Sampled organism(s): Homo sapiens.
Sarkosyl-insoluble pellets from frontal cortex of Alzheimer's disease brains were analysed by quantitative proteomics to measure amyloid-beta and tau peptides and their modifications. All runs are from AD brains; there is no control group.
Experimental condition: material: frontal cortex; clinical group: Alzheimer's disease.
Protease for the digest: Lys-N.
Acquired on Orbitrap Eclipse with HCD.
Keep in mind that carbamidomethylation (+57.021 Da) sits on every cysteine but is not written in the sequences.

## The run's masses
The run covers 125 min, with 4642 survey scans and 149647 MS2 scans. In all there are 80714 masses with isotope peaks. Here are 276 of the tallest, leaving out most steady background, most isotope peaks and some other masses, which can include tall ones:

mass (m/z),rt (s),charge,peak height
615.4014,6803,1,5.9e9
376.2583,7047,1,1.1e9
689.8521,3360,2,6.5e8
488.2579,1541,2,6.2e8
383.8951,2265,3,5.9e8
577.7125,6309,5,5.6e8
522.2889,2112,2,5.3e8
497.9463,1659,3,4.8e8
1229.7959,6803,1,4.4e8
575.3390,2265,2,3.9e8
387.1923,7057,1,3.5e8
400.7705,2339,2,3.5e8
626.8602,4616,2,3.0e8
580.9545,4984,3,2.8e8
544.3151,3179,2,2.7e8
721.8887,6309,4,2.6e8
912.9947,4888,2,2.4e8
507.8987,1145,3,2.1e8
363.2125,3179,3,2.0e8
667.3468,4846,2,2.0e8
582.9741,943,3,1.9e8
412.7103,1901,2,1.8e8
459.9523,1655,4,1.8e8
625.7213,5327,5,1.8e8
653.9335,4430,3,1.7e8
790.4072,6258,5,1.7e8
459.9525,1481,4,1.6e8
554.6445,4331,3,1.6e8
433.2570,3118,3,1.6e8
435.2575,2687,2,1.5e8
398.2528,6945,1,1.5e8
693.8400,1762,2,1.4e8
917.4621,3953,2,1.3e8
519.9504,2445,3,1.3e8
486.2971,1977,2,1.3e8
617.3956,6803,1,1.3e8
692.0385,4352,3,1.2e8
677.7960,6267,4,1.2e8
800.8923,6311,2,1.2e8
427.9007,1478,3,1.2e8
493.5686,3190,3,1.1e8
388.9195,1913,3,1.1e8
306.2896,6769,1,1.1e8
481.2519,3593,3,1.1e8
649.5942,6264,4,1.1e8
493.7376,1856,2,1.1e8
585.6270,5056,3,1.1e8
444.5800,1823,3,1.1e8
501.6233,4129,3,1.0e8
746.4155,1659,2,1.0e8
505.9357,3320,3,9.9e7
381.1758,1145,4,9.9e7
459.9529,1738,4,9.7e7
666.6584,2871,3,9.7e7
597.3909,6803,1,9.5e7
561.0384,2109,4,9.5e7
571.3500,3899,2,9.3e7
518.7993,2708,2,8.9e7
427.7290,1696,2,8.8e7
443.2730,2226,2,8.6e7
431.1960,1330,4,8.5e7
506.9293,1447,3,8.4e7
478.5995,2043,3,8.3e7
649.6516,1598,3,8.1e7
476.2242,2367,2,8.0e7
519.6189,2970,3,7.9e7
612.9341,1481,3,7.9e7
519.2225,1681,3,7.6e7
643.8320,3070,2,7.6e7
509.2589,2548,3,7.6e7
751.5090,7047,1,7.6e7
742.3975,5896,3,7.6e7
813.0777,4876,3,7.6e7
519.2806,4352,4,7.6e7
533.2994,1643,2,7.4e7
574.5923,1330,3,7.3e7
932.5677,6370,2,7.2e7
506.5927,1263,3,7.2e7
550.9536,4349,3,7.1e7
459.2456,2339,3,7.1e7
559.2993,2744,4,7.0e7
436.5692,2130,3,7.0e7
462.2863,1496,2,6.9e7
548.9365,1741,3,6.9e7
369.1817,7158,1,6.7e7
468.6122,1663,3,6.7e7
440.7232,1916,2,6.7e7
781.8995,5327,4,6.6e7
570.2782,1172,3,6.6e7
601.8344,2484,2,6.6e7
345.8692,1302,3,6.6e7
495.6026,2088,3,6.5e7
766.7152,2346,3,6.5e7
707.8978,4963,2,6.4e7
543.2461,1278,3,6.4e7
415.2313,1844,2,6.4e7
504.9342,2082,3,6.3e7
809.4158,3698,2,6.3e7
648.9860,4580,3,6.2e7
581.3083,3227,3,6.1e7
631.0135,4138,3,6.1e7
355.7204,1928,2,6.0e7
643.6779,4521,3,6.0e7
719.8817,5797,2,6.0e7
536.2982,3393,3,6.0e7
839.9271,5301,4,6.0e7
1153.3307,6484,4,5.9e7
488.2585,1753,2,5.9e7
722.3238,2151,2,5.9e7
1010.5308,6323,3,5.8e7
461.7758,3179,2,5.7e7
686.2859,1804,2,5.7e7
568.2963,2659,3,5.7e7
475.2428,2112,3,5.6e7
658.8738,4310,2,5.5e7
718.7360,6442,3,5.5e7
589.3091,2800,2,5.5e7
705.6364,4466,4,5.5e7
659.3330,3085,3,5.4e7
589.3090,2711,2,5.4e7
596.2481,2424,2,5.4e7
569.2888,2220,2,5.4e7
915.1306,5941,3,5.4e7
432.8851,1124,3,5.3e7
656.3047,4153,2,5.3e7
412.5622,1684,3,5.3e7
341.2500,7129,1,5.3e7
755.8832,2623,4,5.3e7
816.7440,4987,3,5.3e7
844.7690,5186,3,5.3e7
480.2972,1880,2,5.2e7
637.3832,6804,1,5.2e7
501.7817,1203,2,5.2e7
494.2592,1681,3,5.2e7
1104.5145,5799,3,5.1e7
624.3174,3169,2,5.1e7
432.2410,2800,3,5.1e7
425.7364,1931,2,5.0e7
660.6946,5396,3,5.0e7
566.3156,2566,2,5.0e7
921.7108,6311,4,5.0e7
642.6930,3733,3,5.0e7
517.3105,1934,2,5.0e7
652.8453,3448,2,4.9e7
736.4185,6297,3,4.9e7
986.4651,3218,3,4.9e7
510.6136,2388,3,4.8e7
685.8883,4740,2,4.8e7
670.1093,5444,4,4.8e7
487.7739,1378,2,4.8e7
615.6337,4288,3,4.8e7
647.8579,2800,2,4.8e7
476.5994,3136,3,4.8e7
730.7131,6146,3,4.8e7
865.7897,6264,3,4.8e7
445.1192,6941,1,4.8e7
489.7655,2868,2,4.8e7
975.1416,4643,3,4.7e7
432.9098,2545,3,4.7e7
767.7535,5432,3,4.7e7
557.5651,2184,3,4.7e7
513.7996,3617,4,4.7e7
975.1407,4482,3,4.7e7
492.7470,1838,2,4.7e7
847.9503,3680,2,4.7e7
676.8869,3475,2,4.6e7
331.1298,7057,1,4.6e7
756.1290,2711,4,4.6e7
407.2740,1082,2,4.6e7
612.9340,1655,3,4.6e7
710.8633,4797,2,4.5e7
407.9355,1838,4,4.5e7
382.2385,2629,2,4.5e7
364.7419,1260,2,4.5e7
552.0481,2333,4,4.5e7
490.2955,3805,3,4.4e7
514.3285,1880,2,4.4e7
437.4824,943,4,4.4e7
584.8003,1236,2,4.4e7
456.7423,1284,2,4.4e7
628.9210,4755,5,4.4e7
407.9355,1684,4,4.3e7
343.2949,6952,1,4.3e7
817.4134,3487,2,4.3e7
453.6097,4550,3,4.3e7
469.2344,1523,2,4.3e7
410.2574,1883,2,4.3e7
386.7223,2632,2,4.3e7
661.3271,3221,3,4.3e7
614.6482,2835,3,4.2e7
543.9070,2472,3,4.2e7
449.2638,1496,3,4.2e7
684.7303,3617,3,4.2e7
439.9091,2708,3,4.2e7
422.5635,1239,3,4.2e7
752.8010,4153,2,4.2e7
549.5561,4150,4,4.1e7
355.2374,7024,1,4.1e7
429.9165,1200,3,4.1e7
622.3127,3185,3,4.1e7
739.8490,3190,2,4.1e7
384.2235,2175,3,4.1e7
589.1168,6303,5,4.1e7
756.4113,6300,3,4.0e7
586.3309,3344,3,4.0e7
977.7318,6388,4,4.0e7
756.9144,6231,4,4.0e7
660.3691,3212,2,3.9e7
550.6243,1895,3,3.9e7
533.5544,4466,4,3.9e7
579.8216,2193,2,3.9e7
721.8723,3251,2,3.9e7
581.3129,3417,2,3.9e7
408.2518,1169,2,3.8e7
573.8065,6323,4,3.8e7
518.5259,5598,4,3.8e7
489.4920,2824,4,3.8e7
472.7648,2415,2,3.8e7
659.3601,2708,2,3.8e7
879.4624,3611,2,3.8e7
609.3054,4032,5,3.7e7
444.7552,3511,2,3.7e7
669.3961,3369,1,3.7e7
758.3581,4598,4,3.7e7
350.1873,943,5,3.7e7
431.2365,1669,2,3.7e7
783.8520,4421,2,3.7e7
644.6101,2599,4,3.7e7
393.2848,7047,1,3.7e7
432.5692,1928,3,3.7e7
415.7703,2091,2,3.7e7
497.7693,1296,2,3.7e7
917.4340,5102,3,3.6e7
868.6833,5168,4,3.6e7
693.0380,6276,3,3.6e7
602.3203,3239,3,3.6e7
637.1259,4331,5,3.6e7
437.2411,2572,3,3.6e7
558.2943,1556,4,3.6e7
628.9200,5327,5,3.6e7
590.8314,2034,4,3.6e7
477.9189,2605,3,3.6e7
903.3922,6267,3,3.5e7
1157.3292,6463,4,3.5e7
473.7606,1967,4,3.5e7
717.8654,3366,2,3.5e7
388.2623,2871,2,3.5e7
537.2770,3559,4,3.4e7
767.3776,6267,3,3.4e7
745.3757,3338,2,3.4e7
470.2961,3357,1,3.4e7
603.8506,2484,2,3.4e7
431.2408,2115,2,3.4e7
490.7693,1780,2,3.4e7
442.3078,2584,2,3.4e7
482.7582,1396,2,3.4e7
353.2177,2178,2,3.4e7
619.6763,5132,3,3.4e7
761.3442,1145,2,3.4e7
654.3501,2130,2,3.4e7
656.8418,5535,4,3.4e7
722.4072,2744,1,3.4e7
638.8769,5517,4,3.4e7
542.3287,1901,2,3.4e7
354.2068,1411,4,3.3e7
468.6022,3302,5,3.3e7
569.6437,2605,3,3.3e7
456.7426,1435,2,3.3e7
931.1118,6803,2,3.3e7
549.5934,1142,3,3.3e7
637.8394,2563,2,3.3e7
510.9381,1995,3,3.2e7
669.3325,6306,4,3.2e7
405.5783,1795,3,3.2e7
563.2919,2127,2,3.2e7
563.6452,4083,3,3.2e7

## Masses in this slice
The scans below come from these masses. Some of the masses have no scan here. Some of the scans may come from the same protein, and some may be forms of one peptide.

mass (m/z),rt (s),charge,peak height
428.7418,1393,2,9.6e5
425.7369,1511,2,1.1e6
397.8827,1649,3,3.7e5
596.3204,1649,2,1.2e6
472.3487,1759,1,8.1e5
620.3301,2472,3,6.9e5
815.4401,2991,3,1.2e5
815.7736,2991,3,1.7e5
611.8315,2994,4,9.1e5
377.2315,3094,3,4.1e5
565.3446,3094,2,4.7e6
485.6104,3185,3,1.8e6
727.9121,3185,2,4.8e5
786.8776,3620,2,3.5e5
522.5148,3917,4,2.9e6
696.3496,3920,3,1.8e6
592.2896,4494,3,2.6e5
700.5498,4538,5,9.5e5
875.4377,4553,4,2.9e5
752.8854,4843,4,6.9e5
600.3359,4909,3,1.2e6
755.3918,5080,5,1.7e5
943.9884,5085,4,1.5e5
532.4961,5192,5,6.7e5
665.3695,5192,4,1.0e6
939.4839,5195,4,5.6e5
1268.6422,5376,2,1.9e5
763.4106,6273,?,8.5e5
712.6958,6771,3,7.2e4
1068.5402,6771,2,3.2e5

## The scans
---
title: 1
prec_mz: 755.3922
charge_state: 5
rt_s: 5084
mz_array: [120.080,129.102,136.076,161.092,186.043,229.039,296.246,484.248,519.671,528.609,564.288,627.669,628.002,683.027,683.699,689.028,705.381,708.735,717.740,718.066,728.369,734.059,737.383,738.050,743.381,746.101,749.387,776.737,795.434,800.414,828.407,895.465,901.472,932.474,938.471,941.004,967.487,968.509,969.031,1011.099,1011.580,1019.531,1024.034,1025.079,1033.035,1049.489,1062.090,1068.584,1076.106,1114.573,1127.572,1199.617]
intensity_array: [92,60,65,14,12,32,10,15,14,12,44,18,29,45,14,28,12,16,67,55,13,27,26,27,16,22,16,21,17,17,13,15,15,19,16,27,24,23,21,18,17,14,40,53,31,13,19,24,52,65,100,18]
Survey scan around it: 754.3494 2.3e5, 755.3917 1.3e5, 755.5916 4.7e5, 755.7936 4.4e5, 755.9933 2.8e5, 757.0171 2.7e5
Fragment ions: y2 at 161.092, y9 at 901.472, y11 at 1127.572, y11++ at 564.288, b17++ at 941.004, b17+++ at 627.669, b19++ at 1033.035, b19+++ at 689.028, b20++ at 1114.573, b20+++ at 743.381, b22++ at 1199.617, y18-NH3++ at 938.471, b17-NH3++ at 932.474, b19-H2O++ at 1024.034, immonium F at 120.080, immonium Y at 136.076, b17+++ isotope at 628.002
Possible peptides: {"KN[Deamidated]GRVEIIANDQGNRITPSYVAFTPEGERLIGDAA": "30%", "KNGRVEIIAN[Deamidated]DQGNRITPSYVAFTPEGERLIGDAA": "10%", "KNGRVEIIANDQGN[Deamidated]RITPSYVAFTPEGERLIGDAA": "5%"}
Positional isomers that this scan does not fully resolve.
From: Endoplasmic reticulum chaperone BiP (HSPA5, P11021), if the peptide is right

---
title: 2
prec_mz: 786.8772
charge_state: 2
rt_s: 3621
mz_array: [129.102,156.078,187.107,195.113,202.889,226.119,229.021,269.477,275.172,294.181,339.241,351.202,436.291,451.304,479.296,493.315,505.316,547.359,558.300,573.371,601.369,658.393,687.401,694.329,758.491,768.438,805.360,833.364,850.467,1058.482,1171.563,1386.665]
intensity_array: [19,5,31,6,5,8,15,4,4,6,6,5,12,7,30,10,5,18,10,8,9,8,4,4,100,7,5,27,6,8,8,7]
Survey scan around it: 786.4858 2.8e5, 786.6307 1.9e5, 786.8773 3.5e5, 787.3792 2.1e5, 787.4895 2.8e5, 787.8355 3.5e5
Fragment ions: y2 at 187.107, b8 at 833.364, b10 at 1058.482, b11 at 1171.563, b13 at 1386.665
Possible peptides: {"KMADCGGLPQISQPA": "90%"}
From: Protein NDRG1 (NDRG1, Q92597)

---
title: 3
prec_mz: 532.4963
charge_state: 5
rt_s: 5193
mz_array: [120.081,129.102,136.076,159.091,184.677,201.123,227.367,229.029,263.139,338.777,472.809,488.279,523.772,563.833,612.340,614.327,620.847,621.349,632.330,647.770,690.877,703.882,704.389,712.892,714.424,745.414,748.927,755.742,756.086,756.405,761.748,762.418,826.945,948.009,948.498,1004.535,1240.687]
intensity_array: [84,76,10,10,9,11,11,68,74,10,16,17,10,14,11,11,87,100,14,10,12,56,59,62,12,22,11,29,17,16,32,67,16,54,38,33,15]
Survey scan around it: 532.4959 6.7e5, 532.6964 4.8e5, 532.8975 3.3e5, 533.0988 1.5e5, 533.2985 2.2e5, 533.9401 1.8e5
Fragment ions: y2 at 263.139, b10 at 1240.687, b10++ at 620.847, b12++ at 712.892, b13++ at 762.418, b16+++ at 632.330, b17++ at 1004.535, b19+++ at 761.748, b10-NH3++ at 612.340, b12-H2O++ at 703.882, immonium F at 120.081, immonium W at 159.091, b10++ isotope at 621.349, b12-H2O++ isotope at 704.389
Possible peptides: {"KRLIGRTWNDPSVQQDIKFLPF": "90%"}
From: Endoplasmic reticulum chaperone BiP (HSPA5, P11021)

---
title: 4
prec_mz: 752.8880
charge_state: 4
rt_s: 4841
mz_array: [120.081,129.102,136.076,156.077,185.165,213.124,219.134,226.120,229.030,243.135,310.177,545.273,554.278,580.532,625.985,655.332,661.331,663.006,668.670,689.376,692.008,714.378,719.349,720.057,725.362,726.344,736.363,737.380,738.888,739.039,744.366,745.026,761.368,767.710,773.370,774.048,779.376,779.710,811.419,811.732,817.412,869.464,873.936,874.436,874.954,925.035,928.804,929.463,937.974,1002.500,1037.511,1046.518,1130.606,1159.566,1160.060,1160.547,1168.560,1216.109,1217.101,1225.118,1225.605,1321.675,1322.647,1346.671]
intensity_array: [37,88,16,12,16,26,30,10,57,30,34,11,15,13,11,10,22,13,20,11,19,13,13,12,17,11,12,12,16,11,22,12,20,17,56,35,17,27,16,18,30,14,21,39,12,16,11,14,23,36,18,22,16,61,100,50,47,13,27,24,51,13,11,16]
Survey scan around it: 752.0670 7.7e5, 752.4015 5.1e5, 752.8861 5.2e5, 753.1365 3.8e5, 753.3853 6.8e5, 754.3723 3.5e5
Fragment ions: y2 at 219.134, b2++ at 129.102, b11 at 1321.675, b11++ at 661.331, b14++ at 817.412, b14+++ at 545.273, b15++ at 873.936, b16++ at 937.974, b17++ at 1002.500, b17+++ at 668.670, b21++ at 1168.560, b21+++ at 779.376, b22++ at 1225.118, b16-NH3++ at 929.463, b18-NH3++ at 1037.511, b21-H2O++ at 1159.566, b21-NH3++ at 1160.060, b22-H2O++ at 1216.109, internal-PQ at 226.120, internal-IE at 243.135, immonium F at 120.081, b21+++ isotope at 779.710, b15++ isotope at 874.436
Possible peptides: {"KKICDFENASKPQSIQESTGSIIEVLS": "90%"}
From: Peroxisomal multifunctional enzyme type 2 (HSD17B4, P51659)

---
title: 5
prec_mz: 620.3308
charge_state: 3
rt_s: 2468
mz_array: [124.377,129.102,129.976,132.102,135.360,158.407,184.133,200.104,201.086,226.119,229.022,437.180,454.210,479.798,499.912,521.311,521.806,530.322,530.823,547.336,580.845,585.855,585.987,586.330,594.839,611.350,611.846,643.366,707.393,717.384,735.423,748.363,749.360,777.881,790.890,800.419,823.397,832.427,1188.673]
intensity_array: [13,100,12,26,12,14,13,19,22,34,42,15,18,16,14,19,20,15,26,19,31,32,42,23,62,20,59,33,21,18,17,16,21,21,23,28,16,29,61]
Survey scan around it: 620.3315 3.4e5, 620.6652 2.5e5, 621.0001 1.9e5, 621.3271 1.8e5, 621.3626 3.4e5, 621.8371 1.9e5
Fragment ions: b4 at 547.336, b8++ at 479.798, b9++ at 530.322, b10 at 1188.673, b10++ at 594.839, b11++ at 643.366, b12++ at 707.393, y2-H2O at 200.104, y2-NH3 at 201.086, b9-H2O++ at 521.311, b9-NH3++ at 521.806, b10-NH3++ at 586.330
Possible peptides: {"KYVRGLLQTEPQNNQA": "90%"}
From: Mitochondrial fission 1 protein (FIS1, Q9Y3D6)

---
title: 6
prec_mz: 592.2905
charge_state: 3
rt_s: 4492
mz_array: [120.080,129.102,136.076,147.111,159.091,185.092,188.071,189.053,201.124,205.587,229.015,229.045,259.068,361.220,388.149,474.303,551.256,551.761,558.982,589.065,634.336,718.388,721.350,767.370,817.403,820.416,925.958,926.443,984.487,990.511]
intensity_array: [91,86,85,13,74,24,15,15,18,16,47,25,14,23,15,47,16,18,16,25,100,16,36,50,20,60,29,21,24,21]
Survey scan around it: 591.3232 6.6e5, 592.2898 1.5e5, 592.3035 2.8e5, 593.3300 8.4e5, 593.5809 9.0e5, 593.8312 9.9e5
Fragment ions: y3 at 361.220, y4 at 474.303, y5 at 634.336, y6 at 820.416, b3++ at 159.091, b6 at 721.350, immonium F at 120.080, immonium Y at 136.076
Possible peptides: {"KSTQFEYAWCLVRS": "90%"}
From: Mitochondrial fission 1 protein (FIS1, Q9Y3D6)

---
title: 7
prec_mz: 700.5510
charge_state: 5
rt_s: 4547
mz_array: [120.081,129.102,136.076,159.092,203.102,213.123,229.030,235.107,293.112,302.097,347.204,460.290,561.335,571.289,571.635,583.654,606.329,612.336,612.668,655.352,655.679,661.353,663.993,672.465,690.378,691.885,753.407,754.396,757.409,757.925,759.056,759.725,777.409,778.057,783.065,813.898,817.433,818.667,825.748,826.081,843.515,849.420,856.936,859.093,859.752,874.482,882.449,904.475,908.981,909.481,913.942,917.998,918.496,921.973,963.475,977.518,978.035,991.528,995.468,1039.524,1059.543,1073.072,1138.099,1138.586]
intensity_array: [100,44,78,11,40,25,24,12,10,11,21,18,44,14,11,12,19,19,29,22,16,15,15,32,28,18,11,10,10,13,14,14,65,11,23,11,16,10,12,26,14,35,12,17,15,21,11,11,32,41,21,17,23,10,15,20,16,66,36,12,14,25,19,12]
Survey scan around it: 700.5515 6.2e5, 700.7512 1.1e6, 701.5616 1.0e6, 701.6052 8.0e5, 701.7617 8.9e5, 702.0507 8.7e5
Fragment ions: y3 at 347.204, y4 at 460.290, y5 at 561.335, y6 at 690.378, y7 at 777.409, y9 at 1039.524, b13++ at 753.407, b15++ at 874.482, b16++ at 917.998, b16+++ at 612.336, b17++ at 991.528, b17+++ at 661.353, b18++ at 1073.072, b22+++ at 859.093, b16-H2O++ at 908.981, b16-NH3++ at 909.481, internal-SF at 235.107, internal-YE at 293.112, internal-GED at 302.097, immonium F at 120.081, immonium Y at 136.076, b16+++ isotope at 612.668, b16++ isotope at 918.496
Possible peptides: {"KRALSSQHQARIEIESFYEGEDFSETLTRA": "90%"}
From: Endoplasmic reticulum chaperone BiP (HSPA5, P11021)

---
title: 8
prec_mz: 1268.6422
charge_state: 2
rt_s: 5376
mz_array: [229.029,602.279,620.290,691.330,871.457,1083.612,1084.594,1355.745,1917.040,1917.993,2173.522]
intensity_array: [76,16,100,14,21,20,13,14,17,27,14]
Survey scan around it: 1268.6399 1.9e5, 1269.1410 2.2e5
Fragment ions: y7 at 620.290, y8 at 691.330, b8 at 871.457, b10 at 1083.612, y7-H2O at 602.279
Possible peptides: {"KVQETGDIVISNAYVDLAPTSGTSA": "60%"}
From: Peroxisomal multifunctional enzyme type 2 (HSD17B4, P51659), if the peptide is right

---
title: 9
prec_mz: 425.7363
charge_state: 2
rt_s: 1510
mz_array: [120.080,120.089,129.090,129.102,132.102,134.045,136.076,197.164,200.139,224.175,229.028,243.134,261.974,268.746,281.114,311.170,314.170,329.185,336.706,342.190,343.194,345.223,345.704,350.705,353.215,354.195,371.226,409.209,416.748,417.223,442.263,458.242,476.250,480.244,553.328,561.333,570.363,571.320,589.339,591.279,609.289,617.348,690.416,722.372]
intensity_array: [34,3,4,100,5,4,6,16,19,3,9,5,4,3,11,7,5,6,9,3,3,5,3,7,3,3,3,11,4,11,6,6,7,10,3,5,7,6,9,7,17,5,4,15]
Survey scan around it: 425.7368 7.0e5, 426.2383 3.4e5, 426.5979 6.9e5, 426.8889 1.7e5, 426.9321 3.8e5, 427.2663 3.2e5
Fragment ions: y1 at 134.045, y2 at 281.114, y3 at 409.209, y4 at 480.244, y5 at 609.289, y6 at 722.372, b3 at 371.226, b4 at 442.263, b5 at 570.363, y5-H2O at 591.279, b2-H2O at 224.175, b3-H2O at 353.215, b5-NH3 at 553.328, b6-NH3++ at 350.705, p-NH3++ at 417.223, internal-IEA at 314.170, internal-EAKF at 476.250, immonium F at 120.080
Possible peptides: {"KIEAKFD": "99%"}
From: Nucleosome assembly protein 1-like 5 (NAP1L5, Q96NT1)

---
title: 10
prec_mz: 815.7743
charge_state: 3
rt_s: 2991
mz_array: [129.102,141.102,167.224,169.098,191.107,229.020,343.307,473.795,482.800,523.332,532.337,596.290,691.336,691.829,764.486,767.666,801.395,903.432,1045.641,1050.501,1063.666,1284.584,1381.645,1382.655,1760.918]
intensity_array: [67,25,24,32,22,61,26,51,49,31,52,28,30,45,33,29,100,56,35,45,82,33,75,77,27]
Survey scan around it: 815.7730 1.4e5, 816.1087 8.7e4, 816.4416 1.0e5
Fragment ions: y8 at 903.432, y9 at 1050.501, y11 at 1284.584, y12 at 1381.645, y12++ at 691.336, b2++ at 129.102, b7 at 764.486, b9++ at 482.800, b10 at 1063.666, b10++ at 532.337, b9-H2O++ at 473.795, b10-H2O at 1045.641, b10-H2O++ at 523.332, internal-PA-CO at 141.102, internal-PA at 169.098, y12 isotope at 1382.655
Possible peptides: {"KKVTHAVVTVPAYFNDAQRQAT isolated at M+1": "90%"}
From: Endoplasmic reticulum chaperone BiP (HSPA5, P11021)

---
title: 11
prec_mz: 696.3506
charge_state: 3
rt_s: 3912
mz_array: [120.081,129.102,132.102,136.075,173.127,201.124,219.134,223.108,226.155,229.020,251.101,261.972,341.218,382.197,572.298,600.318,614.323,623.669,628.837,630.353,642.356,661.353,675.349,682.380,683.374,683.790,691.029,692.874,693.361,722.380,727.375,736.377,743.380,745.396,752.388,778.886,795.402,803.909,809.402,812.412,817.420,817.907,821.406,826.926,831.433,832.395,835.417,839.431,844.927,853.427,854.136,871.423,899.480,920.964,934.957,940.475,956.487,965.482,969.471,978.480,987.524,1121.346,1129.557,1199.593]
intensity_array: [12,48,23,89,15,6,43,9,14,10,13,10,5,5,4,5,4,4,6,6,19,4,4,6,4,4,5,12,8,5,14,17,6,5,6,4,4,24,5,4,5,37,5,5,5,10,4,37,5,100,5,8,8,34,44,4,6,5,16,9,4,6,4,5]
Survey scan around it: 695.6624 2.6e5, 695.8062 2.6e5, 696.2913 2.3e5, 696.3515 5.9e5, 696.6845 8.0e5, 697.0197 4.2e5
Fragment ions: y1 at 132.102, y2 at 219.134, y3 at 382.197, b5 at 642.356, b12++ at 736.377, b13++ at 817.907, b14++ at 853.427, b15++ at 934.957, b16++ at 978.480, y2-H2O at 201.124, b12-H2O++ at 727.375, b13-NH3++ at 809.402, b16-H2O++ at 969.471, internal-SY-CO at 223.108, internal-SY at 251.101, immonium Y at 136.075
Possible peptides: {"KERIDTRNELESYAYSL": "90%"}
From: Endoplasmic reticulum chaperone BiP (HSPA5, P11021)

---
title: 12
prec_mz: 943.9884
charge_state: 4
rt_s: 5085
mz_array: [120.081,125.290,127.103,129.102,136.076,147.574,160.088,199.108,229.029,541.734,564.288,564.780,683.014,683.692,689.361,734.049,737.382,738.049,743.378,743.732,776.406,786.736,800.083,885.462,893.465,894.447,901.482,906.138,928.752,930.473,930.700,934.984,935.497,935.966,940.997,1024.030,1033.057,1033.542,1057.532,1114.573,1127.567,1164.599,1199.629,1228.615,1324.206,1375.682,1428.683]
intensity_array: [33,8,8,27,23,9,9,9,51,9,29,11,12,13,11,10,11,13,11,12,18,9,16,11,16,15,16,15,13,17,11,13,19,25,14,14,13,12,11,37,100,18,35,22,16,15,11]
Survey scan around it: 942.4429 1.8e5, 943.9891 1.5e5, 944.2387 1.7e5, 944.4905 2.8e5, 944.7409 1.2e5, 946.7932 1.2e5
Fragment ions: y9 at 901.482, y11 at 1127.567, y11++ at 564.288, y12 at 1228.615, y13 at 1375.682, b17++ at 940.997, b20++ at 1114.573, b20+++ at 743.378, b21+++ at 776.406, b22++ at 1199.629, b22+++ at 800.083, b19-H2O++ at 1024.030, internal-TP at 199.108, immonium F at 120.081, immonium Y at 136.076
Possible peptides: {"KN[Deamidated]GRVEIIANDQGNRITPSYVAFTPEGERLIGDAA": "35%", "KNGRVEIIAN[Deamidated]DQGNRITPSYVAFTPEGERLIGDAA": "5%", "KNGRVEIIANDQGN[Deamidated]RITPSYVAFTPEGERLIGDAA": "5%"}
Positional isomers that this scan does not fully resolve.
From: Endoplasmic reticulum chaperone BiP (HSPA5, P11021), if the peptide is right

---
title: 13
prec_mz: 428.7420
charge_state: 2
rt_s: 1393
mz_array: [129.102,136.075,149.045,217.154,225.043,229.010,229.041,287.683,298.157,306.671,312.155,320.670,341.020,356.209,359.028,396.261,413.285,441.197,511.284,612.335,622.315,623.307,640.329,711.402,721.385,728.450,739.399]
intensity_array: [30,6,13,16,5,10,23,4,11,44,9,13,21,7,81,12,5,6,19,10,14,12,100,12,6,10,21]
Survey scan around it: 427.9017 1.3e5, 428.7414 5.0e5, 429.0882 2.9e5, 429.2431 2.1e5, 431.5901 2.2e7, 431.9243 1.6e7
Fragment ions: y2 at 217.154, b5 at 511.284, b6 at 640.329, b6++ at 320.670, b7 at 739.399, b6-H2O at 622.315, b6-NH3 at 623.307, b6-NH3++ at 312.155, b7-H2O at 721.385, a6 at 612.335, a7 at 711.402
Possible peptides: {"KDIGPEVV": "90%"}
From: Peroxisomal multifunctional enzyme type 2 (HSD17B4, P51659)

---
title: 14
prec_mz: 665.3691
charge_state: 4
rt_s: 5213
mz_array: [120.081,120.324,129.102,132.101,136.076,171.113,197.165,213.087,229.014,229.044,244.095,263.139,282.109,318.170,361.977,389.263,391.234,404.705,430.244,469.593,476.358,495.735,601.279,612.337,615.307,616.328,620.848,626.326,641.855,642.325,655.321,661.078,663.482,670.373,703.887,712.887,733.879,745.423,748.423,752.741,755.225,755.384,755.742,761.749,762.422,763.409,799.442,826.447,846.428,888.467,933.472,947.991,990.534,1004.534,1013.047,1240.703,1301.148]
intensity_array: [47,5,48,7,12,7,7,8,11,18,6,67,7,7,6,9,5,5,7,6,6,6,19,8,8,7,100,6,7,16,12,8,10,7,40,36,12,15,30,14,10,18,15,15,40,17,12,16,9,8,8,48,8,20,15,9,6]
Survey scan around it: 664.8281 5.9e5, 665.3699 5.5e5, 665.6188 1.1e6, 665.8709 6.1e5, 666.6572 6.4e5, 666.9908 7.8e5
Same neutral mass as scan 3, in a different charge state and at about the same time. Recurring here: scan 3's b10++, b12++, b13++, b17++, b19+++ and y2.
Fragment ions: y2 at 263.139, b10++ at 620.848, b12++ at 712.887, b13++ at 762.422, b14++ at 826.447, b16++ at 947.991, b17++ at 1004.534, b19+++ at 761.749, b20+++ at 799.442, y8-NH3 at 990.534, b10-NH3++ at 612.337, b12-H2O++ at 703.887, internal-IG at 171.113, internal-DP at 213.087, immonium F at 120.081
Possible peptides: {"KRLIGRTWNDPSVQQDIKFLPF": "90%"}
From: Endoplasmic reticulum chaperone BiP (HSPA5, P11021)

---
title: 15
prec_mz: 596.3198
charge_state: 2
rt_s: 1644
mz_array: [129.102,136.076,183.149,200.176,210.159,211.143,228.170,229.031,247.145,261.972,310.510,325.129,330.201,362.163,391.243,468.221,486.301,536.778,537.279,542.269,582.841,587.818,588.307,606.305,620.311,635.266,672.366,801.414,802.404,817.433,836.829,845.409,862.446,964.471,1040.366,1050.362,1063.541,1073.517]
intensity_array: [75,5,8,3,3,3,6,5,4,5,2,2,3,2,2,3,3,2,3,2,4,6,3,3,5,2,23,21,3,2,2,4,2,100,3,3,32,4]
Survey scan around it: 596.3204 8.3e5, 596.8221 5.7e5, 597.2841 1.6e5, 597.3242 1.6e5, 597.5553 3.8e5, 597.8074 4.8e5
Fragment ions: y3 at 330.201, y4 at 486.301, y6 at 672.366, y7 at 801.414, y8 at 964.471, y9 at 1063.541, b2 at 228.170, b7 at 862.446, b2-H2O at 210.159, b2-NH3 at 211.143, b7-NH3 at 845.409, a2 at 200.176, immonium Y at 136.076
Possible peptides: {"KVYEGERPLT": "99%"}
From: Endoplasmic reticulum chaperone BiP (HSPA5, P11021)

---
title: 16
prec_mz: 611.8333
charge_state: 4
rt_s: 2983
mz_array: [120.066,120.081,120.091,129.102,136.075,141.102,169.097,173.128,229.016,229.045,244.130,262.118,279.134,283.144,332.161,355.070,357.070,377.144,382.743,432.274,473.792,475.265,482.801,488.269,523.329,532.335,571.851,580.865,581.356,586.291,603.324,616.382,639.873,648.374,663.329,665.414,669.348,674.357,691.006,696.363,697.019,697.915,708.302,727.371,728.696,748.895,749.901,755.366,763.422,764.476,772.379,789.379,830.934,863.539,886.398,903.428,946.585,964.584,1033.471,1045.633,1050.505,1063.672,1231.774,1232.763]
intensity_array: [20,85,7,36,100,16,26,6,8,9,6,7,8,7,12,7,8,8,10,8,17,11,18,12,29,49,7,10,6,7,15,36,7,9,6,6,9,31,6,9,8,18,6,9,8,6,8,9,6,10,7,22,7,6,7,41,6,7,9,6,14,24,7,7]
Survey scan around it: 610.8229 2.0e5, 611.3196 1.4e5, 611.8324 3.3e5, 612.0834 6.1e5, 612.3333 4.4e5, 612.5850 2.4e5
Fragment ions: y1 at 120.066, y4 at 475.265, y5 at 603.324, y6 at 674.357, y7 at 789.379, y8 at 903.428, y9 at 1050.505, y18+++ at 663.329, y19+++ at 697.019, b2++ at 129.102, b6 at 665.414, b7 at 764.476, b7++ at 382.743, b8 at 863.539, b8++ at 432.274, b9 at 964.584, b9++ at 482.801, b10 at 1063.672, b10++ at 532.335, b11++ at 580.865, b12 at 1231.774, b12++ at 616.382, b13++ at 697.915, y5-NH3 at 586.291, y8-NH3 at 886.398, y9-NH3 at 1033.471, b6-NH3 at 648.374, b9-H2O at 946.585, b9-H2O++ at 473.792, b10-H2O at 1045.633, b10-H2O++ at 523.329, b11-H2O++ at 571.851, internal-PA-CO at 141.102, internal-PA at 169.097, internal-FN at 262.118, internal-PAY at 332.161, internal-FND at 377.144, internal-PAYFND at 708.302, immonium F at 120.081, immonium Y at 136.075
Possible peptides: {"KKVTHAVVTVPAYFNDAQRQAT": "99%"}
From: Endoplasmic reticulum chaperone BiP (HSPA5, P11021)

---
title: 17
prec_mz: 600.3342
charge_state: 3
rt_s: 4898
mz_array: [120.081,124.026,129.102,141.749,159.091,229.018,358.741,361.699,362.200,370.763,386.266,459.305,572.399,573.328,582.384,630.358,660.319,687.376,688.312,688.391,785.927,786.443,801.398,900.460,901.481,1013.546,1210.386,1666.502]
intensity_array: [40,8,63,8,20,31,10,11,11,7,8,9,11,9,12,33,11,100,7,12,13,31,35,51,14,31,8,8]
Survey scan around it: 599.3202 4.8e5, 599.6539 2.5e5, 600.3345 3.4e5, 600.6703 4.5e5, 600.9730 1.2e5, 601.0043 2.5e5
Fragment ions: y5 at 573.328, y6 at 630.358, y7 at 687.376, y8 at 786.443, b6 at 688.312, b7 at 801.398, b8 at 900.460, b9 at 1013.546, b15++ at 785.927, a6 at 660.319
Possible peptides: {"KSDIDEIVLVGGSTRIP": "99%"}
From: Endoplasmic reticulum chaperone BiP (HSPA5, P11021)

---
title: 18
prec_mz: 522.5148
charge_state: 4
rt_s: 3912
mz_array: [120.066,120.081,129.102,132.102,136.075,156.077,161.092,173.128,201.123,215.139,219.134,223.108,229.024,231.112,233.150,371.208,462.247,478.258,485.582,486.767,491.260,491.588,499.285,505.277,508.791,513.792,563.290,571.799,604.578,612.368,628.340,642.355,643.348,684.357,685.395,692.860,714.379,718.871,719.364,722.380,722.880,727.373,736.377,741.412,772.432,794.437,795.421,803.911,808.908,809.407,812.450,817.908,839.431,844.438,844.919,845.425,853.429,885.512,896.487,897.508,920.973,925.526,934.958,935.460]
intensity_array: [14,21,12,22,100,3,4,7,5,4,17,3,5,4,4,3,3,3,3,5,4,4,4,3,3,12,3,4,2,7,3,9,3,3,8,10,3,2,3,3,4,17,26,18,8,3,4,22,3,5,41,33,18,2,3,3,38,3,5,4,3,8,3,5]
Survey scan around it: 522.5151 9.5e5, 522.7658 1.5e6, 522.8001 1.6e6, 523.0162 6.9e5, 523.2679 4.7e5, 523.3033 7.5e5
The same neutral mass as scan 11, at another charge and at about the same time. Shared peaks include scan 11's b5, b12++, b13++, b14++, b15++, y1 and y2.
Fragment ions: y1 at 132.102, y2 at 219.134, b5 at 642.355, b9++ at 571.799, b10++ at 628.340, b11++ at 692.860, b11+++ at 462.247, b12++ at 736.377, b13++ at 817.908, b14++ at 853.429, b15++ at 934.958, y2-H2O at 201.123, b9-NH3++ at 563.290, b12-H2O++ at 727.373, b13-H2O++ at 808.908, b14-NH3++ at 844.919, immonium Y at 136.075, b13-H2O++ isotope at 809.407, b14-NH3++ isotope at 845.425, b15++ isotope at 935.460
Possible peptides: {"KERIDTRNELESYAYSL": "99%"}
From: Endoplasmic reticulum chaperone BiP (HSPA5, P11021)

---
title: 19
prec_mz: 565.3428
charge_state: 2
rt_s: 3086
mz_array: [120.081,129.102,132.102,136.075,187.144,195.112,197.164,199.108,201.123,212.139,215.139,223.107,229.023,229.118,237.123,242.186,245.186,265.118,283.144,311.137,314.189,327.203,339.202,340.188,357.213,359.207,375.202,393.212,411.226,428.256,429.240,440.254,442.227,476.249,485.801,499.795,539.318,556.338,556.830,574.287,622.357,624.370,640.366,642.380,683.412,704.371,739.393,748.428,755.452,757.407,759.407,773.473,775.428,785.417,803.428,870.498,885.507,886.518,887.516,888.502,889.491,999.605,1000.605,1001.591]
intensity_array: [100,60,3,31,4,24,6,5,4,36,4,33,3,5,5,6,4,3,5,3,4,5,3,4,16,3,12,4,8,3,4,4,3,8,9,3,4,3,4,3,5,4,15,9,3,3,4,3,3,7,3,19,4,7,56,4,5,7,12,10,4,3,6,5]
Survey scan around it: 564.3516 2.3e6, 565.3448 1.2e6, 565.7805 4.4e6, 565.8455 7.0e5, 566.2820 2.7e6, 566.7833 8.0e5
Fragment ions: y1 at 132.102, y2 at 245.186, y7 at 773.473, y8 at 888.502, y9 at 1001.591, b2 at 242.186, b3 at 357.213, b6 at 683.412, b8 at 885.507, b9++ at 499.795, y8-H2O at 870.498, b3-H2O at 339.202, b3-NH3 at 340.188, p-H2O++ at 556.338, p-NH3++ at 556.830
Possible peptides: {"KLDPTKTTLL": "90%"}
From: Protein NDRG1 (NDRG1, Q92597)

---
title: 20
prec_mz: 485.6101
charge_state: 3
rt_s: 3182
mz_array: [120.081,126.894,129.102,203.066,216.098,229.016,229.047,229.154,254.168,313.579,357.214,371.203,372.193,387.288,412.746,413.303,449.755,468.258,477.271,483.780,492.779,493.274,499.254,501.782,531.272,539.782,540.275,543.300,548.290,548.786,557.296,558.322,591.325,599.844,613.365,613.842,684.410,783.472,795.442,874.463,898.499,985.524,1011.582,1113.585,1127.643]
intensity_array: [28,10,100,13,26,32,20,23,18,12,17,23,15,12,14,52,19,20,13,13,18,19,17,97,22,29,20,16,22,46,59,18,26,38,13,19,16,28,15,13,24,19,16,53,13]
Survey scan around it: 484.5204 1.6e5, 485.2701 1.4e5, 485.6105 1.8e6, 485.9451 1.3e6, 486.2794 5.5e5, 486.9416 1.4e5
Fragment ions: y2 at 229.154, b3 at 357.214, b5 at 613.365, b6 at 684.410, b7 at 783.472, b8 at 898.499, b8++ at 449.755, b9 at 985.524, b9++ at 493.274, b10 at 1113.585, b10++ at 557.296, b11++ at 613.842, y9-NH3++ at 477.271, b10-H2O++ at 548.290, b10-NH3++ at 548.786
Possible peptides: {"KIDQKAVDSQILP": "99%"}
From: Large ribosomal subunit protein eL6 (RPL6, Q02878)

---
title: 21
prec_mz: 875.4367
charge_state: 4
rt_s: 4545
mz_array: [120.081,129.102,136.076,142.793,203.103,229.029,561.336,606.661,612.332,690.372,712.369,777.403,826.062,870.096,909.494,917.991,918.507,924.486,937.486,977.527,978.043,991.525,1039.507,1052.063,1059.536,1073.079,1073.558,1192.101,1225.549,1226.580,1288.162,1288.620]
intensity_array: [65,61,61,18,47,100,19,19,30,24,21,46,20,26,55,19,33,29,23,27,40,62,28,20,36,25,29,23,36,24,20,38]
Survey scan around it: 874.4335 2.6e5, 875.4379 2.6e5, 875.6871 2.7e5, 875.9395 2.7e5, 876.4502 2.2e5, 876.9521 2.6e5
Same neutral mass as scan 7, in a different charge state and at about the same time. Shared peaks include that scan's b16++, b16+++, b17++, b18++, y5, y6, y7 and y9.
Fragment ions: y5 at 561.336, y6 at 690.372, y7 at 777.403, y8 at 924.486, y9 at 1039.507, y11 at 1225.549, b16++ at 917.991, b16+++ at 612.332, b17++ at 991.525, b18++ at 1073.079, b16-NH3++ at 909.494, immonium F at 120.081, immonium Y at 136.076
Possible peptides: {"KRALSSQHQARIEIESFYEGEDFSETLTRA": "90%"}
From: Endoplasmic reticulum chaperone BiP (HSPA5, P11021)

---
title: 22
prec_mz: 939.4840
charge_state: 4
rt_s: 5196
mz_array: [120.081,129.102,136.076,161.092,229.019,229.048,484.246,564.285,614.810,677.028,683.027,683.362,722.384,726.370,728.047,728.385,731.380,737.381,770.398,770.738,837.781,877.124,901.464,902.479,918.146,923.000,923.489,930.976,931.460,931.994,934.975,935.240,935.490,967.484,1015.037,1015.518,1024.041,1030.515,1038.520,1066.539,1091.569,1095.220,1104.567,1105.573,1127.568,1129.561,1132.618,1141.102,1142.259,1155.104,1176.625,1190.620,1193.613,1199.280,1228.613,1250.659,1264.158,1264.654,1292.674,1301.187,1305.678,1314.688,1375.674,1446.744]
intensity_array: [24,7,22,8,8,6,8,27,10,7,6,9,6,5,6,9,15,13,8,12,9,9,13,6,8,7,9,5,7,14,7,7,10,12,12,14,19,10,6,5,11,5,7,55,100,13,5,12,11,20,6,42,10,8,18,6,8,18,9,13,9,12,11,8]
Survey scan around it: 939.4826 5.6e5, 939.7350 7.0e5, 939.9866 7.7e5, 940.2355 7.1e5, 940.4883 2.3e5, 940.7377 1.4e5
Fragment ions: y2 at 161.092, y9 at 901.464, y10 at 1030.515, y11 at 1127.568, y11++ at 564.285, y12 at 1228.613, y12++ at 614.810, y13 at 1375.674, y14 at 1446.744, b11 at 1193.613, b17++ at 931.994, b19++ at 1024.041, b19+++ at 683.027, b20++ at 1105.573, b20+++ at 737.381, b21++ at 1155.104, b21+++ at 770.398, b22++ at 1190.620, b23++ at 1264.158, b24++ at 1314.688, b17-H2O++ at 923.000, b17-NH3++ at 923.489, b19-H2O++ at 1015.037, b19-NH3++ at 1015.518, b24-H2O++ at 1305.678, p-H2O++++ at 934.975, p-NH3++++ at 935.240, immonium F at 120.081, immonium Y at 136.076, b19+++ isotope at 683.362, b21+++ isotope at 770.738, p-NH3++++ isotope at 935.490, b23++ isotope at 1264.654
Possible peptides: {"KNGRVEIIAN[Ammonia-loss]DQGNRITPSYVAFTPEGERLIGDAA": "15%", "KN[Ammonia-loss]GRVEIIANDQGNRITPSYVAFTPEGERLIGDAA": "15%", "KNGRVEIIANDQGN[Ammonia-loss]RITPSYVAFTPEGERLIGDAA": "5%"}
Positional isomers that this scan does not fully resolve.
From: Endoplasmic reticulum chaperone BiP (HSPA5, P11021), if the peptide is right

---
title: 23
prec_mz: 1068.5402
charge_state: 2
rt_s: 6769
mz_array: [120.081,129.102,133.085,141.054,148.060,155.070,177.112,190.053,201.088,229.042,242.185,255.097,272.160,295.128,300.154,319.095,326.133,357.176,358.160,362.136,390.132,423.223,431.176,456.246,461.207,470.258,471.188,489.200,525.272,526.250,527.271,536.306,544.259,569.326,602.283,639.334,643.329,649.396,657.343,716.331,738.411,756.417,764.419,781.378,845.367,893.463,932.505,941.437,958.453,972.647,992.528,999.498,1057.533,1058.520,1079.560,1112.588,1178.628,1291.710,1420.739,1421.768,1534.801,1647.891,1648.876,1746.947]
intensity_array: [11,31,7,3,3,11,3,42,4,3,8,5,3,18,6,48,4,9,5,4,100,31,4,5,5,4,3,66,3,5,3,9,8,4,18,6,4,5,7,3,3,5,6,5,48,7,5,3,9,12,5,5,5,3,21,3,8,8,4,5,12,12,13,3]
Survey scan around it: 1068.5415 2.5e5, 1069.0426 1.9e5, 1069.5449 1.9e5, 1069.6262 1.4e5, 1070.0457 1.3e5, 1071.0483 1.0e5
Fragment ions: y1 at 148.060, y2 at 295.128, y3 at 423.223, y4 at 536.306, y5 at 649.396, y6 at 764.419, y7 at 893.463, y8 at 992.528, y9 at 1079.560, y10 at 1178.628, y11 at 1291.710, y13 at 1534.801, y14 at 1647.891, y15 at 1746.947, b1 at 190.053, b2 at 319.095, b3 at 390.132, b4 at 489.200, b5 at 602.283, b6 at 716.331, b7 at 845.367, b8 at 958.453, b2-CH4SO at 255.097, b3-CH4SO at 326.133, b4-H2O at 471.188, a3 at 362.136, a4 at 461.207, internal-EA at 201.088, internal-LK at 242.185, internal-EAV at 300.154, internal-LNE at 357.176, internal-EDL at 358.160, internal-SVED at 431.176, internal-VLNE at 456.246, internal-LNEL at 470.258, immonium F at 120.081
Possible peptides: {"[Acetyl]-M[Oxidation]EAVLNELVSVEDLLKFE": "99%"}
From: Mitochondrial fission 1 protein (FIS1, Q9Y3D6)

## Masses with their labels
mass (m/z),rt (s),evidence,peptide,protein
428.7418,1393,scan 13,KDIGPEVV,HSD17B4
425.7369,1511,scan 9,KIEAKFD,NAP1L5
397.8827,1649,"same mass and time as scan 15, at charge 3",KVYEGERPLT,HSPA5
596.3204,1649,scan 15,KVYEGERPLT,HSPA5
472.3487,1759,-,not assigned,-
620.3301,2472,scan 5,KYVRGLLQTEPQNNQA,FIS1
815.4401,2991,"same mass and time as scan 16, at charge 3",KKVTHAVVTVPAYFNDAQRQAT,HSPA5
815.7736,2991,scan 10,KKVTHAVVTVPAYFNDAQRQAT isolated at M+1,HSPA5
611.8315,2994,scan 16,KKVTHAVVTVPAYFNDAQRQAT,HSPA5
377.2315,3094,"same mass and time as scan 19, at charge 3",KLDPTKTTLL,NDRG1
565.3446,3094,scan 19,KLDPTKTTLL,NDRG1
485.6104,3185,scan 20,KIDQKAVDSQILP,RPL6
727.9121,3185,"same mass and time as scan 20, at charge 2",KIDQKAVDSQILP,RPL6
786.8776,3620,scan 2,KMADCGGLPQISQPA,NDRG1
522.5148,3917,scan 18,KERIDTRNELESYAYSL,HSPA5
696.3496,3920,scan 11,KERIDTRNELESYAYSL,HSPA5
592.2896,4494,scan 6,KSTQFEYAWCLVRS,FIS1
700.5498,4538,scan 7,KRALSSQHQARIEIESFYEGEDFSETLTRA,HSPA5
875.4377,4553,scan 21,KRALSSQHQARIEIESFYEGEDFSETLTRA,HSPA5
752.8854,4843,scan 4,KKICDFENASKPQSIQESTGSIIEVLS,HSD17B4
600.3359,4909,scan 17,KSDIDEIVLVGGSTRIP,HSPA5
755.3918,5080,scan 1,KN[Deamidated]GRVEIIANDQGNRITPSYVAFTPEGERLIGDAA (only a guess),"HSPA5, if the peptide is right"
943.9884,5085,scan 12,KN[Deamidated]GRVEIIANDQGNRITPSYVAFTPEGERLIGDAA (only a guess),"HSPA5, if the peptide is right"
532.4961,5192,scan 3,KRLIGRTWNDPSVQQDIKFLPF,HSPA5
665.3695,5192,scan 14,KRLIGRTWNDPSVQQDIKFLPF,HSPA5
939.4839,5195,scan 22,KNGRVEIIAN[Ammonia-loss]DQGNRITPSYVAFTPEGERLIGDAA (only a guess),"HSPA5, if the peptide is right"
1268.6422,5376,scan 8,KVQETGDIVISNAYVDLAPTSGTSA (uncertain),"HSD17B4, if the peptide is right"
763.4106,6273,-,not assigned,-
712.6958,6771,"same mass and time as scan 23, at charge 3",[Acetyl]-M[Oxidation]EAVLNELVSVEDLLKFE,FIS1
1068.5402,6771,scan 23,[Acetyl]-M[Oxidation]EAVLNELVSVEDLLKFE,FIS1

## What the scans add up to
- Scans 2 and 19: 2 peptides of Protein NDRG1 (NDRG1, Q92597). These scans cover residues 275-299 of its 394 residues.
- Scans 3, 7, 10, 11, 14, 15, 16, 17, 18 and 21: 6 peptides of Endoplasmic reticulum chaperone BiP (HSPA5, P11021). These scans cover residues 96-117, 163-184, 296-325, 353-369, 464-473 and 556-572 of its 654 residues. Scans 1, 12 and 22 may belong here too.
- Scans 4 and 13: 2 peptides of Peroxisomal multifunctional enzyme type 2 (HSD17B4, P51659). These scans cover residues 274-300 and 636-643 of its 736 residues. Scan 8 may belong here too.
- Scans 5, 6 and 23: 3 peptides of Mitochondrial fission 1 protein (FIS1, Q9Y3D6). These scans cover residues 1-18, 32-45 and 92-107 of its 152 residues.